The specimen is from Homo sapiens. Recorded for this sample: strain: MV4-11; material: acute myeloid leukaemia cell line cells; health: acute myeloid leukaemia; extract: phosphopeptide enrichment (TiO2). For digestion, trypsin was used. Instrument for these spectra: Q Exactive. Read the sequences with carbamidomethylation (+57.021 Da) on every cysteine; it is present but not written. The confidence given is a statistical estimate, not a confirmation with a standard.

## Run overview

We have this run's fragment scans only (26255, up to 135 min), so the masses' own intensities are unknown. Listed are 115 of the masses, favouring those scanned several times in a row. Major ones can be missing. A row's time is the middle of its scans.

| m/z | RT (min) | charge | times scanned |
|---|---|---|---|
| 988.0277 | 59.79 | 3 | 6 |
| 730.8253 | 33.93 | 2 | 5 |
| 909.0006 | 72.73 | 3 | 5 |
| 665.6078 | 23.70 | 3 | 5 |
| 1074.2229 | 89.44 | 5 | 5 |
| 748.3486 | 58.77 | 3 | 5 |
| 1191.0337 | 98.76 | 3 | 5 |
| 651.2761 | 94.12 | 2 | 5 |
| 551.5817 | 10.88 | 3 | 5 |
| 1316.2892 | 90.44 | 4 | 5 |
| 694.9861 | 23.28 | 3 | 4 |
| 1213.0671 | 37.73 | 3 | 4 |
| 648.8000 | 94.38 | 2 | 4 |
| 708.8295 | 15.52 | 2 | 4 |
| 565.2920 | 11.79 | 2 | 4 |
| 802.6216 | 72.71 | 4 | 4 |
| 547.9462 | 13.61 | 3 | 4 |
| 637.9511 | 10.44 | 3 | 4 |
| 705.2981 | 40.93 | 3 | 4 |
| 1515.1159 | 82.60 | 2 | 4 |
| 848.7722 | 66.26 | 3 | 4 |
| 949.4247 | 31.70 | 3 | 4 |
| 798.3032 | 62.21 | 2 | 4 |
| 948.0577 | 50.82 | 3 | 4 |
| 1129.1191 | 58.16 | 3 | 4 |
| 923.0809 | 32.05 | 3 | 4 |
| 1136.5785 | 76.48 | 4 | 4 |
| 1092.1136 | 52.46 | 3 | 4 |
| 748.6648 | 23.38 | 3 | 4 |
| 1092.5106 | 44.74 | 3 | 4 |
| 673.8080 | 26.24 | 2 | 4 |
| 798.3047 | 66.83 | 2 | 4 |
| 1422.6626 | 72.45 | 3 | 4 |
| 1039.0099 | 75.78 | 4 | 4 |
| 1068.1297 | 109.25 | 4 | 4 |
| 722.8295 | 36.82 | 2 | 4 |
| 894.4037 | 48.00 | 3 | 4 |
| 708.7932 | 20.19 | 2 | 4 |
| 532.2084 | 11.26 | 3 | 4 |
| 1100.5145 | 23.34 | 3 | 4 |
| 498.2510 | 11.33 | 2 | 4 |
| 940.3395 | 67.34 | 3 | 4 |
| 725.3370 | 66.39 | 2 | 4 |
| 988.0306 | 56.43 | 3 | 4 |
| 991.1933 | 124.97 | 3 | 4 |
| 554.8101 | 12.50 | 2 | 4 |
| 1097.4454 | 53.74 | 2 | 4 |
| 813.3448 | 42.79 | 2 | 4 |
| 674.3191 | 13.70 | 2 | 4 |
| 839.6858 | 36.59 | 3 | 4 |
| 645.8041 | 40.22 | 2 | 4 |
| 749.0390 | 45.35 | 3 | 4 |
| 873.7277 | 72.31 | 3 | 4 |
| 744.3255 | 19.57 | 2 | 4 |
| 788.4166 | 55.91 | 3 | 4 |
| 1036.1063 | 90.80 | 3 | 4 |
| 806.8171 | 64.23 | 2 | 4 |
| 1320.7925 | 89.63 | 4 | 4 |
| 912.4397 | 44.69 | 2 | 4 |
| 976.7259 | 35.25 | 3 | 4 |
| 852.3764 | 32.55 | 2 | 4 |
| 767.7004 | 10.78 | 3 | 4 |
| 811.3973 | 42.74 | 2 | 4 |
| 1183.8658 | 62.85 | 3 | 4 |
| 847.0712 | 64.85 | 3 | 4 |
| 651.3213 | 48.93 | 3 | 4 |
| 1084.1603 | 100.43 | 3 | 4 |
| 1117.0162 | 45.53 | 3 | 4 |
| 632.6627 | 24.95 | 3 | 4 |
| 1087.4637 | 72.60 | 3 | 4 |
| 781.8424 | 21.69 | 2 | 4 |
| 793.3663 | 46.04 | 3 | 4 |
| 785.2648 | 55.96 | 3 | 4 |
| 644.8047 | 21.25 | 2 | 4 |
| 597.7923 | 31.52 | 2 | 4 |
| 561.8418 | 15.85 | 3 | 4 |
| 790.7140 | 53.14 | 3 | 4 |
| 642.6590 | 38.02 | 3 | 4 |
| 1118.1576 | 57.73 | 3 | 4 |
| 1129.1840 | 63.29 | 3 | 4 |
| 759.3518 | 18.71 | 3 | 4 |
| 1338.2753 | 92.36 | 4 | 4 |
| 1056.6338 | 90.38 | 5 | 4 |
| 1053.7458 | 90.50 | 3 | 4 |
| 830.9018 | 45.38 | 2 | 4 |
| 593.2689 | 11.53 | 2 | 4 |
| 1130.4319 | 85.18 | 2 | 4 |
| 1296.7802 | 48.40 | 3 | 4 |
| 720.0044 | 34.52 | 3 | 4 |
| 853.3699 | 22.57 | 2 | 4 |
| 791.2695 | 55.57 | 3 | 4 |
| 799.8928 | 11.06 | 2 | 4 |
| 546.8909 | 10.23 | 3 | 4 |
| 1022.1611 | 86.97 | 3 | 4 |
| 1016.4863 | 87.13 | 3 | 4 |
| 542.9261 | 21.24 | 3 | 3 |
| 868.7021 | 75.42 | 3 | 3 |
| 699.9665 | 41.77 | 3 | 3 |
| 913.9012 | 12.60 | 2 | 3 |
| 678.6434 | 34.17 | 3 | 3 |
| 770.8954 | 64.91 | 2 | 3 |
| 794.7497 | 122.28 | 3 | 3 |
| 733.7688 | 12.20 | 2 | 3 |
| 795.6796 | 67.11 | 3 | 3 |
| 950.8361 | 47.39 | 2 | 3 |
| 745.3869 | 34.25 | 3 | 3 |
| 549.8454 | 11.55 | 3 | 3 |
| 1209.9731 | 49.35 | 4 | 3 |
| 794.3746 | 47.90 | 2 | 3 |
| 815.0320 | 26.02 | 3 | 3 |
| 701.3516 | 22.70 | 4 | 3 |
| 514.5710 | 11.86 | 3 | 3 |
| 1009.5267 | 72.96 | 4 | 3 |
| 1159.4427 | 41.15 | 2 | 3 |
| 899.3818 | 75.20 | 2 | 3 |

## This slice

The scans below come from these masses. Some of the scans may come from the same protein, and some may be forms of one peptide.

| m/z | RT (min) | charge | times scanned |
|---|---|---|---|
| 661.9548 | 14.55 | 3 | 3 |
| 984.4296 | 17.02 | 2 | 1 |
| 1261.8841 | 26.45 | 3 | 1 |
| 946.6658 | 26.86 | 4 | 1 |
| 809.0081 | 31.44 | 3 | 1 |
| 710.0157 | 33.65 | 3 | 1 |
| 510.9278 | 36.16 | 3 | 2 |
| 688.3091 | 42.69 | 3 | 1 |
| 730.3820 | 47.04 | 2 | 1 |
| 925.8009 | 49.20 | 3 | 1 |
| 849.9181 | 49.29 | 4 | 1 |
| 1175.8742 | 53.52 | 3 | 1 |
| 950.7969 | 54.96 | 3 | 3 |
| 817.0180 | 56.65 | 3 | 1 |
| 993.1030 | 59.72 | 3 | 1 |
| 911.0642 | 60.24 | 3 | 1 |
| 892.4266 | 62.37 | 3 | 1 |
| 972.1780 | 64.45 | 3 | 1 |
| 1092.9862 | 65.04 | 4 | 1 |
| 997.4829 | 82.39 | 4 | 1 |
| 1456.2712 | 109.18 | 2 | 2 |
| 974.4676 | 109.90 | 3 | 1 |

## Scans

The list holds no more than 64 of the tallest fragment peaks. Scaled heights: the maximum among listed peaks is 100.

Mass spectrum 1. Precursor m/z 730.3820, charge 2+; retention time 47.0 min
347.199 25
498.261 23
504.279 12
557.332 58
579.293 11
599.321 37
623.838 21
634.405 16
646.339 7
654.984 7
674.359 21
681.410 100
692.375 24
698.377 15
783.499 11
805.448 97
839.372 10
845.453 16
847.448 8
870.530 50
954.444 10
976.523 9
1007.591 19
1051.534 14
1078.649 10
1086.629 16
Ion assignments: 557.332 = y5, 579.293 = b6-H3PO4, 692.375 = b7-H3PO4, 783.499 = y7, 870.530 = y8, 1007.591 = y9, 1086.629 = b11-H3PO4
Best hit: S[Phospho]LTAHSLLPLAEK
Confidence in the match: fair
Runners-up: SLT[Phospho]AHSLLPLAEK (speculative)
Protein: Ras GTPase-activating-like protein IQGAP3 (IQGAP3, Q86VI3)

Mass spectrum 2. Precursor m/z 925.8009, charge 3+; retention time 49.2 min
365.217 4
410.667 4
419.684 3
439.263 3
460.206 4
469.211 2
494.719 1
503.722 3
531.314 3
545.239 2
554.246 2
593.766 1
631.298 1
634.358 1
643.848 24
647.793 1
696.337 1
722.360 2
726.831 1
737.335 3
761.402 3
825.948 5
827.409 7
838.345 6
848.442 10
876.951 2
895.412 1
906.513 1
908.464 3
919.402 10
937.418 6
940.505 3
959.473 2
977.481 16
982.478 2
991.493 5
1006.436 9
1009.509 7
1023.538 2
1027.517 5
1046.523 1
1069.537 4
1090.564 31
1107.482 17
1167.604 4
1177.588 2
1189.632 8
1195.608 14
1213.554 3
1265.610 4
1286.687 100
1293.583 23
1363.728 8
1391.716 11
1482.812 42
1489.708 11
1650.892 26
Ion assignments: 365.217 = int(PAPV), 410.667 = b7-H2O++, 419.684 = b7++, 460.206 = b8-H2O++, 469.211 = b8++, 503.722 = b9-H2O++, 531.314 = y5, 554.246 = b10-H2O++, 643.848 = y12++, 761.402 = y7, 825.948 = y16++, 838.345 = b7, 848.442 = y8, 919.402 = b8-H2O, 937.418 = b8, 959.473 = y9-H2O, 977.481 = y9, 1006.436 = b9-H2O, 1027.517 = b10-H3PO4, 1090.564 = y10, 1107.482 = b10-H2O, 1189.632 = y11, 1195.608 = b12-H3PO4, 1286.687 = y12, 1293.583 = b12, 1391.716 = b14-H3PO4, 1482.812 = y14, 1489.708 = b14, 1650.892 = y16
Best hit: RPSTS[Phospho]QTVSTPAPVPVIESTEAIEAK
Confidence in the match: speculative
Runners-up: RPS[Phospho]TSQTVSTPAPVPVIESTEAIEAK (speculative); RPST[Phospho]SQTVSTPAPVPVIESTEAIEAK (speculative)
Protein: Nucleoprotein TPR (TPR, P12270)

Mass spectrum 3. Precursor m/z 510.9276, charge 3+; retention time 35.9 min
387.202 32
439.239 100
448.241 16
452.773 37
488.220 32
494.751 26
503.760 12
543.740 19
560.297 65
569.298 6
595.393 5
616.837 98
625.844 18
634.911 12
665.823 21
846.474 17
Ion assignments: 387.202 = y3, 439.239 = y8-H3PO4++, 488.220 = y8++, 503.760 = y9-H3PO4++, 543.740 = y9-H2O++, 560.297 = y10-H3PO4++, 616.837 = y11-H3PO4++, 665.823 = y11++
Best hit: SLLLEPPRGT[Phospho]PDR
Confidence in the match: good
Runners-up: none in contention
Protein: Kelch-like protein 22 (KLHL22, Q53GT1)

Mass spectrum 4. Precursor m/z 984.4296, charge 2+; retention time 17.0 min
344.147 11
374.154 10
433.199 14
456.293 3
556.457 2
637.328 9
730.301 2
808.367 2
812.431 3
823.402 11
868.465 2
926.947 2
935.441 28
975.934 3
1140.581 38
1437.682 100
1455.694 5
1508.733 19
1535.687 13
Ion assignments: 344.147 = b3-H2O, 433.199 = b4, 456.293 = y4, 730.301 = b7-H3PO4, 812.431 = y9, 823.402 = y18-H3PO4++, 935.441 = prec-H3PO4++, 975.934 = prec-NH3++, 1140.581 = y13, 1437.682 = y16-H3PO4, 1508.733 = y17-H3PO4, 1535.687 = y16
Best hit: SHHAPMS[Phospho]PGSSGGGGQPLAR
Confidence in the match: good
Runners-up: none in contention
Protein: AT-rich interactive domain-containing protein 1A (ARID1A, O14497)

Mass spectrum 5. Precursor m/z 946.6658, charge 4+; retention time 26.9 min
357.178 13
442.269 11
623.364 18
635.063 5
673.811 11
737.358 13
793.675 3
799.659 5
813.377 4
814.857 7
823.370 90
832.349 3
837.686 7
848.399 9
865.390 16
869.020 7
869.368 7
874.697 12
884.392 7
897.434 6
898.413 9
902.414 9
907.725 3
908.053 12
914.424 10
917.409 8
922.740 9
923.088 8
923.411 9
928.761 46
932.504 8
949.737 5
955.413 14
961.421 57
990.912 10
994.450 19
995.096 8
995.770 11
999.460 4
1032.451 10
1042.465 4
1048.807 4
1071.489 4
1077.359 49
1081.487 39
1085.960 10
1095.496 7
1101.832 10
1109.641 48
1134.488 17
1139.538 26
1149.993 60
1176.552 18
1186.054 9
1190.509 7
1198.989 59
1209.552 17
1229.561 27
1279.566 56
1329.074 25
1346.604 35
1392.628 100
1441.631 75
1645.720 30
Ion assignments: 357.178 = int(GVEA), 673.811 = y11++, 737.358 = y6, 814.857 = y14-NH3++, 823.370 = y14++, 848.399 = y7-H2O, 884.392 = b9-H2O, 902.414 = b9, 961.421 = y26+++, 990.912 = y17++, 994.450 = y8, 995.096 = y27+++, 999.460 = b10, 1081.487 = y9, 1186.054 = y22-H3PO4++, 1209.552 = y10, 1229.561 = y23-H3PO4++, 1329.074 = y24++, 1346.604 = y11, 1392.628 = y26-H3PO4++, 1441.631 = y26++, 1645.720 = y14
Best hit: VGVEASEETPQTSSSSARPGT[Phospho]PSDHQSQEASQFER
Confidence in the match: tentative
Runners-up: VGVEASEETPQTSS[Phospho]SSARPGTPSDHQSQEASQFER (speculative); VGVEASEETPQTSSS[Phospho]SARPGTPSDHQSQEASQFER (speculative); VGVEASEETPQTSSSS[Phospho]ARPGTPSDHQSQEASQFER (speculative)
Protein: GRB10-interacting GYF protein 2 (GIGYF2, Q6Y7W6)

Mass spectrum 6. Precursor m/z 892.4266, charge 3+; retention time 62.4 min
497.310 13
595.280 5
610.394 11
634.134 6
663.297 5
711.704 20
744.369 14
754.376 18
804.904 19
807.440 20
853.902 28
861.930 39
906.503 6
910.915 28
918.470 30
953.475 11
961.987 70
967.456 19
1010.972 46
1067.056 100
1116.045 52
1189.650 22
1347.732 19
Ion assignments: 497.310 = y5-H3PO4, 595.280 = y5, 610.394 = y6-H3PO4, 754.376 = y14-H3PO4++, 804.904 = y15-H3PO4++, 807.440 = y7, 853.902 = y15++, 861.930 = y16-H3PO4++, 906.503 = y8, 910.915 = y16++, 918.470 = y17-H3PO4++, 961.987 = y18-H3PO4++, 967.456 = y17++, 1010.972 = y18++, 1067.056 = y20-H3PO4++, 1116.045 = y20++, 1347.732 = y13-H3PO4
Best hit: DITDPLSLNTCTDEGHVVLAS[Phospho]PLK
Confidence in the match: good
Runners-up: none in contention
Protein: 7SK snRNA methylphosphate capping enzyme (MEPCE, Q7L2J0)

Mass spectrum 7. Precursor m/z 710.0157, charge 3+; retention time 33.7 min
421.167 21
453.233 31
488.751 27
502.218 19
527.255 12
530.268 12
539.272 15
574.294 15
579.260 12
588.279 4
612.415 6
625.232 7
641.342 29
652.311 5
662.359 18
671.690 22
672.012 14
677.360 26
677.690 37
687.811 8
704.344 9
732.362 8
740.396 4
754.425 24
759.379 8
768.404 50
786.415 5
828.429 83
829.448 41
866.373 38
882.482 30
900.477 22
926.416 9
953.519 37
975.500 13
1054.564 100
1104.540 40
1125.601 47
Ion assignments: 453.233 = b8-H3PO4++, 488.751 = b9-H3PO4++, 502.218 = b8++, 527.255 = b5-H3PO4, 539.272 = b10-H3PO4++, 579.260 = b10-H2O++, 625.232 = b5, 641.342 = y5, 677.360 = prec-H3PO4+++, 677.690 = prec-H3PO4+++ isotope, 687.811 = b12++, 704.344 = prec-NH3+++, 754.425 = y6, 768.404 = b7-H3PO4, 866.373 = b7, 882.482 = y7, 953.519 = y8, 1054.564 = y9, 1125.601 = y10
Best hit: RVSS[Phospho]DLQHATAQLSLEHR
Confidence in the match: tentative
Runners-up: RVS[Phospho]SDLQHATAQLSLEHR (speculative)
Protein: ETS domain-containing transcription factor ERF (ERF, P50548)

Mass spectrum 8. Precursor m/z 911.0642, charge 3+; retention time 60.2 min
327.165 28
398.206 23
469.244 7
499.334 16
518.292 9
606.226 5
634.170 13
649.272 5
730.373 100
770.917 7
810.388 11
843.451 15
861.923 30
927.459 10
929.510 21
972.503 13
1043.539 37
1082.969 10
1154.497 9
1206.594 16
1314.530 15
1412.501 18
Ion assignments: 518.292 = y4, 730.373 = y6, 843.451 = y7, 972.503 = y8, 1043.539 = y9, 1206.594 = y10, 1314.530 = b12-H3PO4, 1412.501 = b12
Best hit: S[Phospho]HLSESCSIESDIYAEIPDETLR
Confidence in the match: speculative
Runners-up: SHLS[Phospho]ESCSIESDIYAEIPDETLR (speculative); SHLSESCS[Phospho]IESDIYAEIPDETLR (speculative); SHLSES[Phospho]CSIESDIYAEIPDETLR (speculative)
Protein: Protein-tyrosine kinase 2-beta (PTK2B, Q14289), if the peptide is right

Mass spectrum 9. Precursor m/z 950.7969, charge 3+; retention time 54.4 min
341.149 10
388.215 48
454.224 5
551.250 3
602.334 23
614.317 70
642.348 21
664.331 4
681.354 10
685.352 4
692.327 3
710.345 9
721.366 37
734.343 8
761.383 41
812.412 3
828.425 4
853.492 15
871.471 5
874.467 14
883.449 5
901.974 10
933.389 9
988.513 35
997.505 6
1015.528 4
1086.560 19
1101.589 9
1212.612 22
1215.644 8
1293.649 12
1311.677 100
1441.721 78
Ion assignments: 388.215 = y4, 602.334 = b6, 614.317 = y6, 664.331 = y12-NH3++, 681.354 = int(PENLNL), 721.366 = y13++, 761.383 = y7, 871.471 = b9, 874.467 = y8, 988.513 = y9, 997.505 = b11-H2O, 1015.528 = b11, 1086.560 = b12, 1101.589 = y10, 1212.612 = b14-H3PO4, 1215.644 = y11, 1311.677 = b15-H3PO4, 1441.721 = y13
Best hit: KVVGSMPTAGSAGS[Phospho]VPENLNLFPEPGSK
Confidence in the match: good
Runners-up: none in contention
Protein: Stromal membrane-associated protein 2 (SMAP2, Q8WU79)

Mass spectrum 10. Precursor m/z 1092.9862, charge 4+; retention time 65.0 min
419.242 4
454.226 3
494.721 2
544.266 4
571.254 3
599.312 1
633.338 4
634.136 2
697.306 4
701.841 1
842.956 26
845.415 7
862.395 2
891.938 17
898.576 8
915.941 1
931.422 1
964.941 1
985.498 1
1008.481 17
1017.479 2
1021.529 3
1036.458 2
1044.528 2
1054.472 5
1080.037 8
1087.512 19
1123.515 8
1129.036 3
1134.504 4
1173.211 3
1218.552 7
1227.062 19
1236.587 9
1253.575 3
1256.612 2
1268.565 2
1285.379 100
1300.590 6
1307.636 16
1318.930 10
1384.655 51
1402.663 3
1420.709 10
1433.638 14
Ion assignments: 419.242 = y3, 454.226 = int(PGALD), 633.338 = y5, 845.415 = y7, 1008.481 = y8, 1123.515 = y9, 1227.062 = y21-H3PO4++, 1236.587 = y10, 1300.590 = y22-H3PO4++, 1307.636 = y11, 1384.655 = y24-H3PO4++, 1420.709 = y12, 1433.638 = y24++
Best hit: SAEEPGALDGGEPHGVPAFPDEVQS[Phospho]EHELALDYPDVDIMR
Confidence in the match: good
Runners-up: none in contention
Protein: Solute carrier family 45 member 4 (SLC45A4, Q5BKX6)

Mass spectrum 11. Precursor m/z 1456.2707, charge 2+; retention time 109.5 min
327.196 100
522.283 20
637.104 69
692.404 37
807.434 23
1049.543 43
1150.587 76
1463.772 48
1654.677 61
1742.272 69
Ion assignments: 327.196 = b3, 522.283 = y4, 692.404 = y6, 807.434 = y7, 1049.543 = y9, 1150.587 = y10, 1463.772 = y13
Best hit: NVLIFDLGGGTFDVSILTIEDGIFEVK
Confidence in the match: tentative
Runners-up: none in contention
Protein: Heat shock cognate 71 kDa protein (HSPA8, P11142) (or a close relative), if the peptide is right

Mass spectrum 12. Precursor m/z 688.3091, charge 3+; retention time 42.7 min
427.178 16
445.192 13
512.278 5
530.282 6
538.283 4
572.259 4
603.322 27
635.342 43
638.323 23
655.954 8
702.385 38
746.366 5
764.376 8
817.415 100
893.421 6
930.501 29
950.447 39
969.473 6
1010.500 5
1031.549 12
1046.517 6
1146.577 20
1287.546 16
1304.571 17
Ion assignments: 512.278 = b5-H2O, 530.282 = b5, 538.283 = y4, 635.342 = y5, 746.366 = y6-H2O, 764.376 = y6, 893.421 = y7, 950.447 = y8
Best hit: LLESSLS[Phospho]SSEGEEPVEYK
Confidence in the match: speculative
Runners-up: LLESSLSS[Phospho]SEGEEPVEYK (speculative); LLESSLSSS[Phospho]EGEEPVEYK (speculative); LLESS[Phospho]LSSSEGEEPVEYK (speculative)
Protein: Integrin alpha-5 (ITGA5, P08648)

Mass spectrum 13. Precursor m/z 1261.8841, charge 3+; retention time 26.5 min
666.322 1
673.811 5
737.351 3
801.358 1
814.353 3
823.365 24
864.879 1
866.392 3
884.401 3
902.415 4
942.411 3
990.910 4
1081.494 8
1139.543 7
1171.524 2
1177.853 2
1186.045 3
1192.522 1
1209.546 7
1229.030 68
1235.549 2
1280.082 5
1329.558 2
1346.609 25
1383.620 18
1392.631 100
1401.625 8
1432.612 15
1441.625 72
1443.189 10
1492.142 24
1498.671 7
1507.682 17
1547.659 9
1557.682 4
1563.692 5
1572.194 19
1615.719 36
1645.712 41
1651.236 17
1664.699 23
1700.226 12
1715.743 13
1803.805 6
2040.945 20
Ion assignments: 666.322 = y5, 673.811 = y11++, 737.351 = y6, 801.358 = b8, 814.353 = y14-H2O++, 823.365 = y14++, 864.879 = y15-H3PO4++, 866.392 = y7, 884.401 = b9-H2O, 902.415 = b9, 990.910 = y17++, 1081.494 = y9, 1186.045 = y22-H3PO4++, 1192.522 = y10-NH3, 1209.546 = y10, 1280.082 = y24-H3PO4++, 1329.558 = y11-NH3, 1346.609 = y11, 1392.631 = y26-H3PO4++, 1432.612 = y26-H2O++, 1441.625 = y26++, 1492.142 = y27++, 1507.682 = y28-H3PO4++, 1547.659 = y28-H2O++, 1572.194 = y29-H3PO4++, 1615.719 = y30-H3PO4++, 1645.712 = y14, 1651.236 = y31-H3PO4++, 1664.699 = y30++, 1700.226 = y31++, 1715.743 = y32-H3PO4++, 1803.805 = b18, 2040.945 = b21-H3PO4
Best hit: VGVEASEETPQTSSSSARPGT[Phospho]PSDHQSQEASQFER
Confidence in the match: good
Runners-up: none in contention
Protein: GRB10-interacting GYF protein 2 (GIGYF2, Q6Y7W6)

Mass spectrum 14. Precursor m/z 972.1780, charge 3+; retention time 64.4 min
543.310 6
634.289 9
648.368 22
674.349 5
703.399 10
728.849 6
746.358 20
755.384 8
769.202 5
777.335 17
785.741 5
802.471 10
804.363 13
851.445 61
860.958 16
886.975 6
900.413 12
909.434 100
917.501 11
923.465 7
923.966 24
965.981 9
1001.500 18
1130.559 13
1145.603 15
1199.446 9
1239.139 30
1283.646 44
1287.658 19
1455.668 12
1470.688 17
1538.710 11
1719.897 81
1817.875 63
Ion assignments: 703.399 = y7, 755.384 = y15-H3PO4++, 802.471 = y8, 804.363 = y15++, 909.434 = y17++, 917.501 = y9, 965.981 = y18++, 1001.500 = y19++, 1145.603 = y11, 1239.139 = y25-H3PO4++, 1470.688 = y14, 1719.897 = y17-H3PO4, 1817.875 = y17
Best hit: ILLSQTTGVAIPLHASS[Phospho]LDDVSLASTPK
Confidence in the match: fair
Runners-up: ILLSQTTGVAIPLHAS[Phospho]SLDDVSLASTPK (speculative)
Protein: Nucleoprotein TPR (TPR, P12270)

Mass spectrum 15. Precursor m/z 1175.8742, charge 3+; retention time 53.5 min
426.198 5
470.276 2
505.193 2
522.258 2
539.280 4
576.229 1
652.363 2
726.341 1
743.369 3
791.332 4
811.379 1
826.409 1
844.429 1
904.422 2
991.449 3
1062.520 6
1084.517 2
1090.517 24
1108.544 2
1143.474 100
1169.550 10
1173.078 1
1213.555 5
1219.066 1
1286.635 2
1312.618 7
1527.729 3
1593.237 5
Ion assignments: 539.280 = y5-H3PO4, 652.363 = y6-H3PO4, 791.332 = b6, 904.422 = b7, 991.449 = b8, 1062.520 = a9, 1084.517 = y10-H3PO4, 1090.517 = b9, 1169.550 = b10-H2O, 1213.555 = y11-H3PO4, 1286.635 = b11, 1312.618 = y12-H3PO4
Best hit: REDFQDISVPVQEDELSKVEESSEIS[Phospho]PEPK
Confidence in the match: good
Runners-up: none in contention
Protein: Ubiquitin carboxyl-terminal hydrolase 1 (USP1, O94782)

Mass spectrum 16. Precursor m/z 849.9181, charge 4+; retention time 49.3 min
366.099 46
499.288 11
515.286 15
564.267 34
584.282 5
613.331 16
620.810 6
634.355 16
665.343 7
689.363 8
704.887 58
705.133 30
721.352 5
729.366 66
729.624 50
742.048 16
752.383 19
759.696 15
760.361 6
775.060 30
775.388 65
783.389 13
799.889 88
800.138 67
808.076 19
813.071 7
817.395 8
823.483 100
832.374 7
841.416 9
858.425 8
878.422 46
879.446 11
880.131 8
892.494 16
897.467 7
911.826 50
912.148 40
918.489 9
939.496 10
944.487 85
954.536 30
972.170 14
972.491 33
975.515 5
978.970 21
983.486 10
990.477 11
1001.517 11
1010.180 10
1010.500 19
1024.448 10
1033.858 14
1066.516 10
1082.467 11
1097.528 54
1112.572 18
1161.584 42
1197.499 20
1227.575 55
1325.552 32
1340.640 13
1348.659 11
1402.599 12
Ion assignments: 515.286 = y10-H3PO4++, 564.267 = y10++, 620.810 = y11++, 775.388 = b14-NH3++, 799.889 = y29++++, 800.138 = y29++++ isotope, 823.483 = y8, 841.416 = b15++, 858.425 = y16++, 892.494 = y9-H3PO4, 912.148 = y25+++, 944.487 = y26+++, 978.970 = b18++, 990.477 = y9, 1112.572 = y21-H3PO4++, 1161.584 = y21++
Best hit: TVPST[Phospho]PTLVVPHRTDGFAEAIHS[Phospho]PQVAGVPR
Confidence in the match: tentative
Runners-up: TVPS[Phospho]TPTLVVPHRTDGFAEAIHS[Phospho]PQVAGVPR (speculative); T[Phospho]VPSTPTLVVPHRTDGFAEAIHS[Phospho]PQVAGVPR (speculative); TVPSTPT[Phospho]LVVPHRTDGFAEAIHS[Phospho]PQVAGVPR (speculative)
Protein: Nucleoprotein TPR (TPR, P12270)

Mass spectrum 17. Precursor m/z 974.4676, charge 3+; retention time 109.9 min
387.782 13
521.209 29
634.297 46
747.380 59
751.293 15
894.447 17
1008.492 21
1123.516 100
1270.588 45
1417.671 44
Ion assignments: 521.209 = y4, 634.297 = y5, 747.380 = y6, 894.447 = y7, 1008.492 = y8, 1123.516 = y9, 1270.588 = y10
Best hit: SAIGLELWSMTSDIFFDNFIICADR
Confidence in the match: good
Runners-up: none in contention
Protein: Calnexin (CANX, P27824)

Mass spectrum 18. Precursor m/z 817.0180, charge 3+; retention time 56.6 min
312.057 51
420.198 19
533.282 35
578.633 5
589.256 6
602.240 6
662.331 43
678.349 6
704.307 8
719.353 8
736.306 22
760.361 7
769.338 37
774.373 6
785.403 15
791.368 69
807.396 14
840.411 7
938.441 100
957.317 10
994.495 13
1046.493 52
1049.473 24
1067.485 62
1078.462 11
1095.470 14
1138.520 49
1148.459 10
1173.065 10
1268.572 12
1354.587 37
Ion assignments: 420.198 = y3, 533.282 = y4, 662.331 = y5, 704.307 = b6, 791.368 = y6, 938.441 = y7, 1049.473 = y8-H2O, 1067.485 = y8, 1095.470 = b9, 1138.520 = y9, 1354.587 = y11
Best hit: EMDTART[Phospho]PLSEAEFEEIMNR
Confidence in the match: fair
Runners-up: EMDT[Phospho]ARTPLSEAEFEEIMNR (speculative)
Protein: Cleavage and polyadenylation specificity factor subunit 6 (CPSF6, Q16630)

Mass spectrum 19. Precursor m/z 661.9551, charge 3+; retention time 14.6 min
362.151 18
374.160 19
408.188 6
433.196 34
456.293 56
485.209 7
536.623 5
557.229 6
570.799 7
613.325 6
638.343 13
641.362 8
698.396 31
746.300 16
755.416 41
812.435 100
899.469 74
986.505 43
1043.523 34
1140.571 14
Compared with scan 4, this peptide measures about 16.00 Da heavier. Shared peaks include that scan's b4, y4, y9 and y13.
Ion assignments: 362.151 = b3, 433.196 = b4, 456.293 = y4, 570.799 = y13++, 641.362 = y6, 698.396 = y7, 746.300 = b7-H3PO4, 755.416 = y8, 812.435 = y9, 899.469 = y10, 986.505 = y11, 1043.523 = y12, 1140.571 = y13
Best hit: SHHAPM[Oxidation]S[Phospho]PGSSGGGGQPLAR
Confidence in the match: firm
Runners-up: none in contention
Protein: AT-rich interactive domain-containing protein 1A (ARID1A, O14497)

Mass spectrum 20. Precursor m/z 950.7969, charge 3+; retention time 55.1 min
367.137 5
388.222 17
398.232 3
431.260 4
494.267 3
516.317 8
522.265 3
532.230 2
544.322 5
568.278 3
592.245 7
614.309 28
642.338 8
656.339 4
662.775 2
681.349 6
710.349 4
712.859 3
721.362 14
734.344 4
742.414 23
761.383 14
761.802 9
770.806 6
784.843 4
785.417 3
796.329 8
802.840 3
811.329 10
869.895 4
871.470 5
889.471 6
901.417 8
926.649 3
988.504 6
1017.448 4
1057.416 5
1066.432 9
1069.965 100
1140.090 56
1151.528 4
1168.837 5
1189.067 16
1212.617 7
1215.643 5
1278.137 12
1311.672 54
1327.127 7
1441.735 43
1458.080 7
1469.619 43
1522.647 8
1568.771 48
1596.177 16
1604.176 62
Ion assignments: 388.222 = y4, 614.309 = y6, 656.339 = b15-H3PO4++, 712.859 = y13-NH3++, 721.362 = y13++, 761.383 = y7, 871.470 = b9, 988.504 = y9, 1017.448 = y20-NH3++, 1212.617 = b14-H3PO4, 1215.643 = y11, 1311.672 = b15-H3PO4, 1441.735 = y13
Best hit: KVVGSMPTAGS[Phospho]AGSVPENLNLFPEPGSK
Confidence in the match: tentative
Runners-up: KVVGSMPTAGSAGS[Phospho]VPENLNLFPEPGSK (speculative); KVVGS[Phospho]MPTAGSAGSVPENLNLFPEPGSK (speculative)
Protein: Stromal membrane-associated protein 2 (SMAP2, Q8WU79)

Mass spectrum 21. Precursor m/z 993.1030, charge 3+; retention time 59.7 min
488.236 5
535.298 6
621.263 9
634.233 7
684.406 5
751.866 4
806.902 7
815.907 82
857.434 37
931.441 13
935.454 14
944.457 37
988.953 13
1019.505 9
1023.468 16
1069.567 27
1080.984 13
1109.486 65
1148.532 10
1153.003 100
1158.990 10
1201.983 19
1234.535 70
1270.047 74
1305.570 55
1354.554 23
Ion assignments: 621.263 = y5, 931.441 = y15++, 988.953 = y16++, 1019.505 = y8, 1023.468 = y17-H3PO4++, 1080.984 = y18-H3PO4++, 1109.486 = y19-H3PO4++, 1148.532 = y9, 1153.003 = y20-H3PO4++, 1201.983 = y20++, 1234.535 = y21-H3PO4++, 1270.047 = y22-H3PO4++, 1305.570 = y23-H3PO4++, 1354.554 = y23++
Best hit: GLVAAYSGDS[Phospho]DNEEELVERLESEEEK
Confidence in the match: good
Runners-up: none in contention
Protein: RNA-binding protein 5 (RBM5, P52756)

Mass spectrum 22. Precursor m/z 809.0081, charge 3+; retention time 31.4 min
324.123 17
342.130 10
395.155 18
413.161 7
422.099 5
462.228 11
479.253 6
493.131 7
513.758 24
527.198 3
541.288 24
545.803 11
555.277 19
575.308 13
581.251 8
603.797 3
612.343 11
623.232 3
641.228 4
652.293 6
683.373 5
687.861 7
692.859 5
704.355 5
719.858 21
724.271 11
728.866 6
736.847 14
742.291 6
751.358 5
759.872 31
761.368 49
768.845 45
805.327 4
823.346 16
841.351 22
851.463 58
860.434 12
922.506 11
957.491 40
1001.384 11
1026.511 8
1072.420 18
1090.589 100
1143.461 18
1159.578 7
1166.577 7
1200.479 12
Ion assignments: 462.228 = y4, 479.253 = y9++, 513.758 = y10-H3PO4++, 527.198 = b4, 575.308 = y5, 623.232 = b5-H2O, 641.228 = b5, 704.355 = y6, 724.271 = b6-H2O, 742.291 = b6, 761.368 = y7, 823.346 = b7-H2O, 841.351 = b7, 860.434 = y8, 957.491 = y9, 1001.384 = b8, 1026.511 = y10-H3PO4, 1072.420 = b9, 1143.461 = b10, 1200.479 = b11
Best hit: EMEHNTVCAAGTS[Phospho]PVGEIGEEK
Confidence in the match: firm
Runners-up: none in contention
Protein: Protein SON (SON, P18583)

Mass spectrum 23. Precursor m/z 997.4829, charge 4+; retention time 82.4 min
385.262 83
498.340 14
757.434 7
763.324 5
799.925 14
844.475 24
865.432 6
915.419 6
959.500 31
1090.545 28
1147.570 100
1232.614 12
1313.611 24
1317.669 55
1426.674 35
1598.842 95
Ion assignments: 385.262 = y3, 498.340 = y4, 757.434 = y6, 799.925 = y15++, 844.475 = y7, 959.500 = y8, 1090.545 = y9, 1147.570 = y10, 1232.614 = y24++, 1313.611 = b14, 1317.669 = y12, 1426.674 = b15, 1598.842 = y15
Best hit: GLVGGQEEASQEAGLPAGAGPS[Phospho]PTFPALGIGMDSCVIPLR
Confidence in the match: good
Runners-up: GLVGGQEEASQEAGLPAGAGPSPT[Phospho]FPALGIGMDSCVIPLR (speculative)
Protein: Selenide, water dikinase 2 (SEPHS2, Q99611)

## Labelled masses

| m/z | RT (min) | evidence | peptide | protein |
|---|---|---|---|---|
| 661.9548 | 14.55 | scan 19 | SHHAPM[Oxidation]S[Phospho]PGSSGGGGQPLAR | ARID1A |
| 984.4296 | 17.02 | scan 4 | SHHAPMS[Phospho]PGSSGGGGQPLAR | ARID1A |
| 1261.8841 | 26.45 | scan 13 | VGVEASEETPQTSSSSARPGT[Phospho]PSDHQSQEASQFER | GIGYF2 |
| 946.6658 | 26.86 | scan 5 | VGVEASEETPQTSSSSARPGT[Phospho]PSDHQSQEASQFER (site uncertain) | GIGYF2 |
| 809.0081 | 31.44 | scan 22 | EMEHNTVCAAGTS[Phospho]PVGEIGEEK | SON |
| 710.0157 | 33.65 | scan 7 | RVSS[Phospho]DLQHATAQLSLEHR (site uncertain) | ERF |
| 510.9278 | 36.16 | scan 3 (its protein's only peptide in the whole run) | SLLLEPPRGT[Phospho]PDR | KLHL22 (rests on one peptide) |
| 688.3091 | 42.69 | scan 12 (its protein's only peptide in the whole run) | LLESSLS[Phospho]SSEGEEPVEYK (site uncertain) | ITGA5 (rests on one peptide) |
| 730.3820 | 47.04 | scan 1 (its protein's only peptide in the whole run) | S[Phospho]LTAHSLLPLAEK (site uncertain) | IQGAP3 (rests on one peptide) |
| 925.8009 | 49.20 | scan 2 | RPSTS[Phospho]QTVSTPAPVPVIESTEAIEAK (site uncertain) | TPR |
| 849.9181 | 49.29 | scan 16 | TVPST[Phospho]PTLVVPHRTDGFAEAIHS[Phospho]PQVAGVPR (site uncertain) | TPR |
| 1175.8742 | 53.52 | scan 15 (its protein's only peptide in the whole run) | REDFQDISVPVQEDELSKVEESSEIS[Phospho]PEPK | USP1 (rests on one peptide) |
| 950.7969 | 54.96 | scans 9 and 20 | KVVGSMPTAGSAGS[Phospho]VPENLNLFPEPGSK | SMAP2 |
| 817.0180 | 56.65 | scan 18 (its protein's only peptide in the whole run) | EMDTART[Phospho]PLSEAEFEEIMNR (site uncertain) | CPSF6 (rests on one peptide) |
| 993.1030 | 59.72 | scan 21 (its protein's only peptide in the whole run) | GLVAAYSGDS[Phospho]DNEEELVERLESEEEK | RBM5 (rests on one peptide) |
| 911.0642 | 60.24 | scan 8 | S[Phospho]HLSESCSIESDIYAEIPDETLR (only a guess) | PTK2B, if the peptide is right |
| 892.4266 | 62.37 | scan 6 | DITDPLSLNTCTDEGHVVLAS[Phospho]PLK | MEPCE |
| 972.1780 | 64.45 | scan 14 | ILLSQTTGVAIPLHASS[Phospho]LDDVSLASTPK (site uncertain) | TPR |
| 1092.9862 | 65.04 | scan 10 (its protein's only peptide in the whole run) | SAEEPGALDGGEPHGVPAFPDEVQS[Phospho]EHELALDYPDVDIMR | SLC45A4 (rests on one peptide) |
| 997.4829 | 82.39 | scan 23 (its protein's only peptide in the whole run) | GLVGGQEEASQEAGLPAGAGPS[Phospho]PTFPALGIGMDSCVIPLR (site uncertain) | SEPHS2 (rests on one peptide) |
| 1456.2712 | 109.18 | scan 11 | NVLIFDLGGGTFDVSILTIEDGIFEVK (uncertain) | HSPA8 (or a close relative), if the peptide is right |
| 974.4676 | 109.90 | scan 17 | SAIGLELWSMTSDIFFDNFIICADR | CANX |

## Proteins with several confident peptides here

- Scans 2, 14 and 16: 3 peptides of Nucleoprotein TPR (TPR, P12270). These scans cover residues 616-669 and 2133-2163 of its 2363 residues.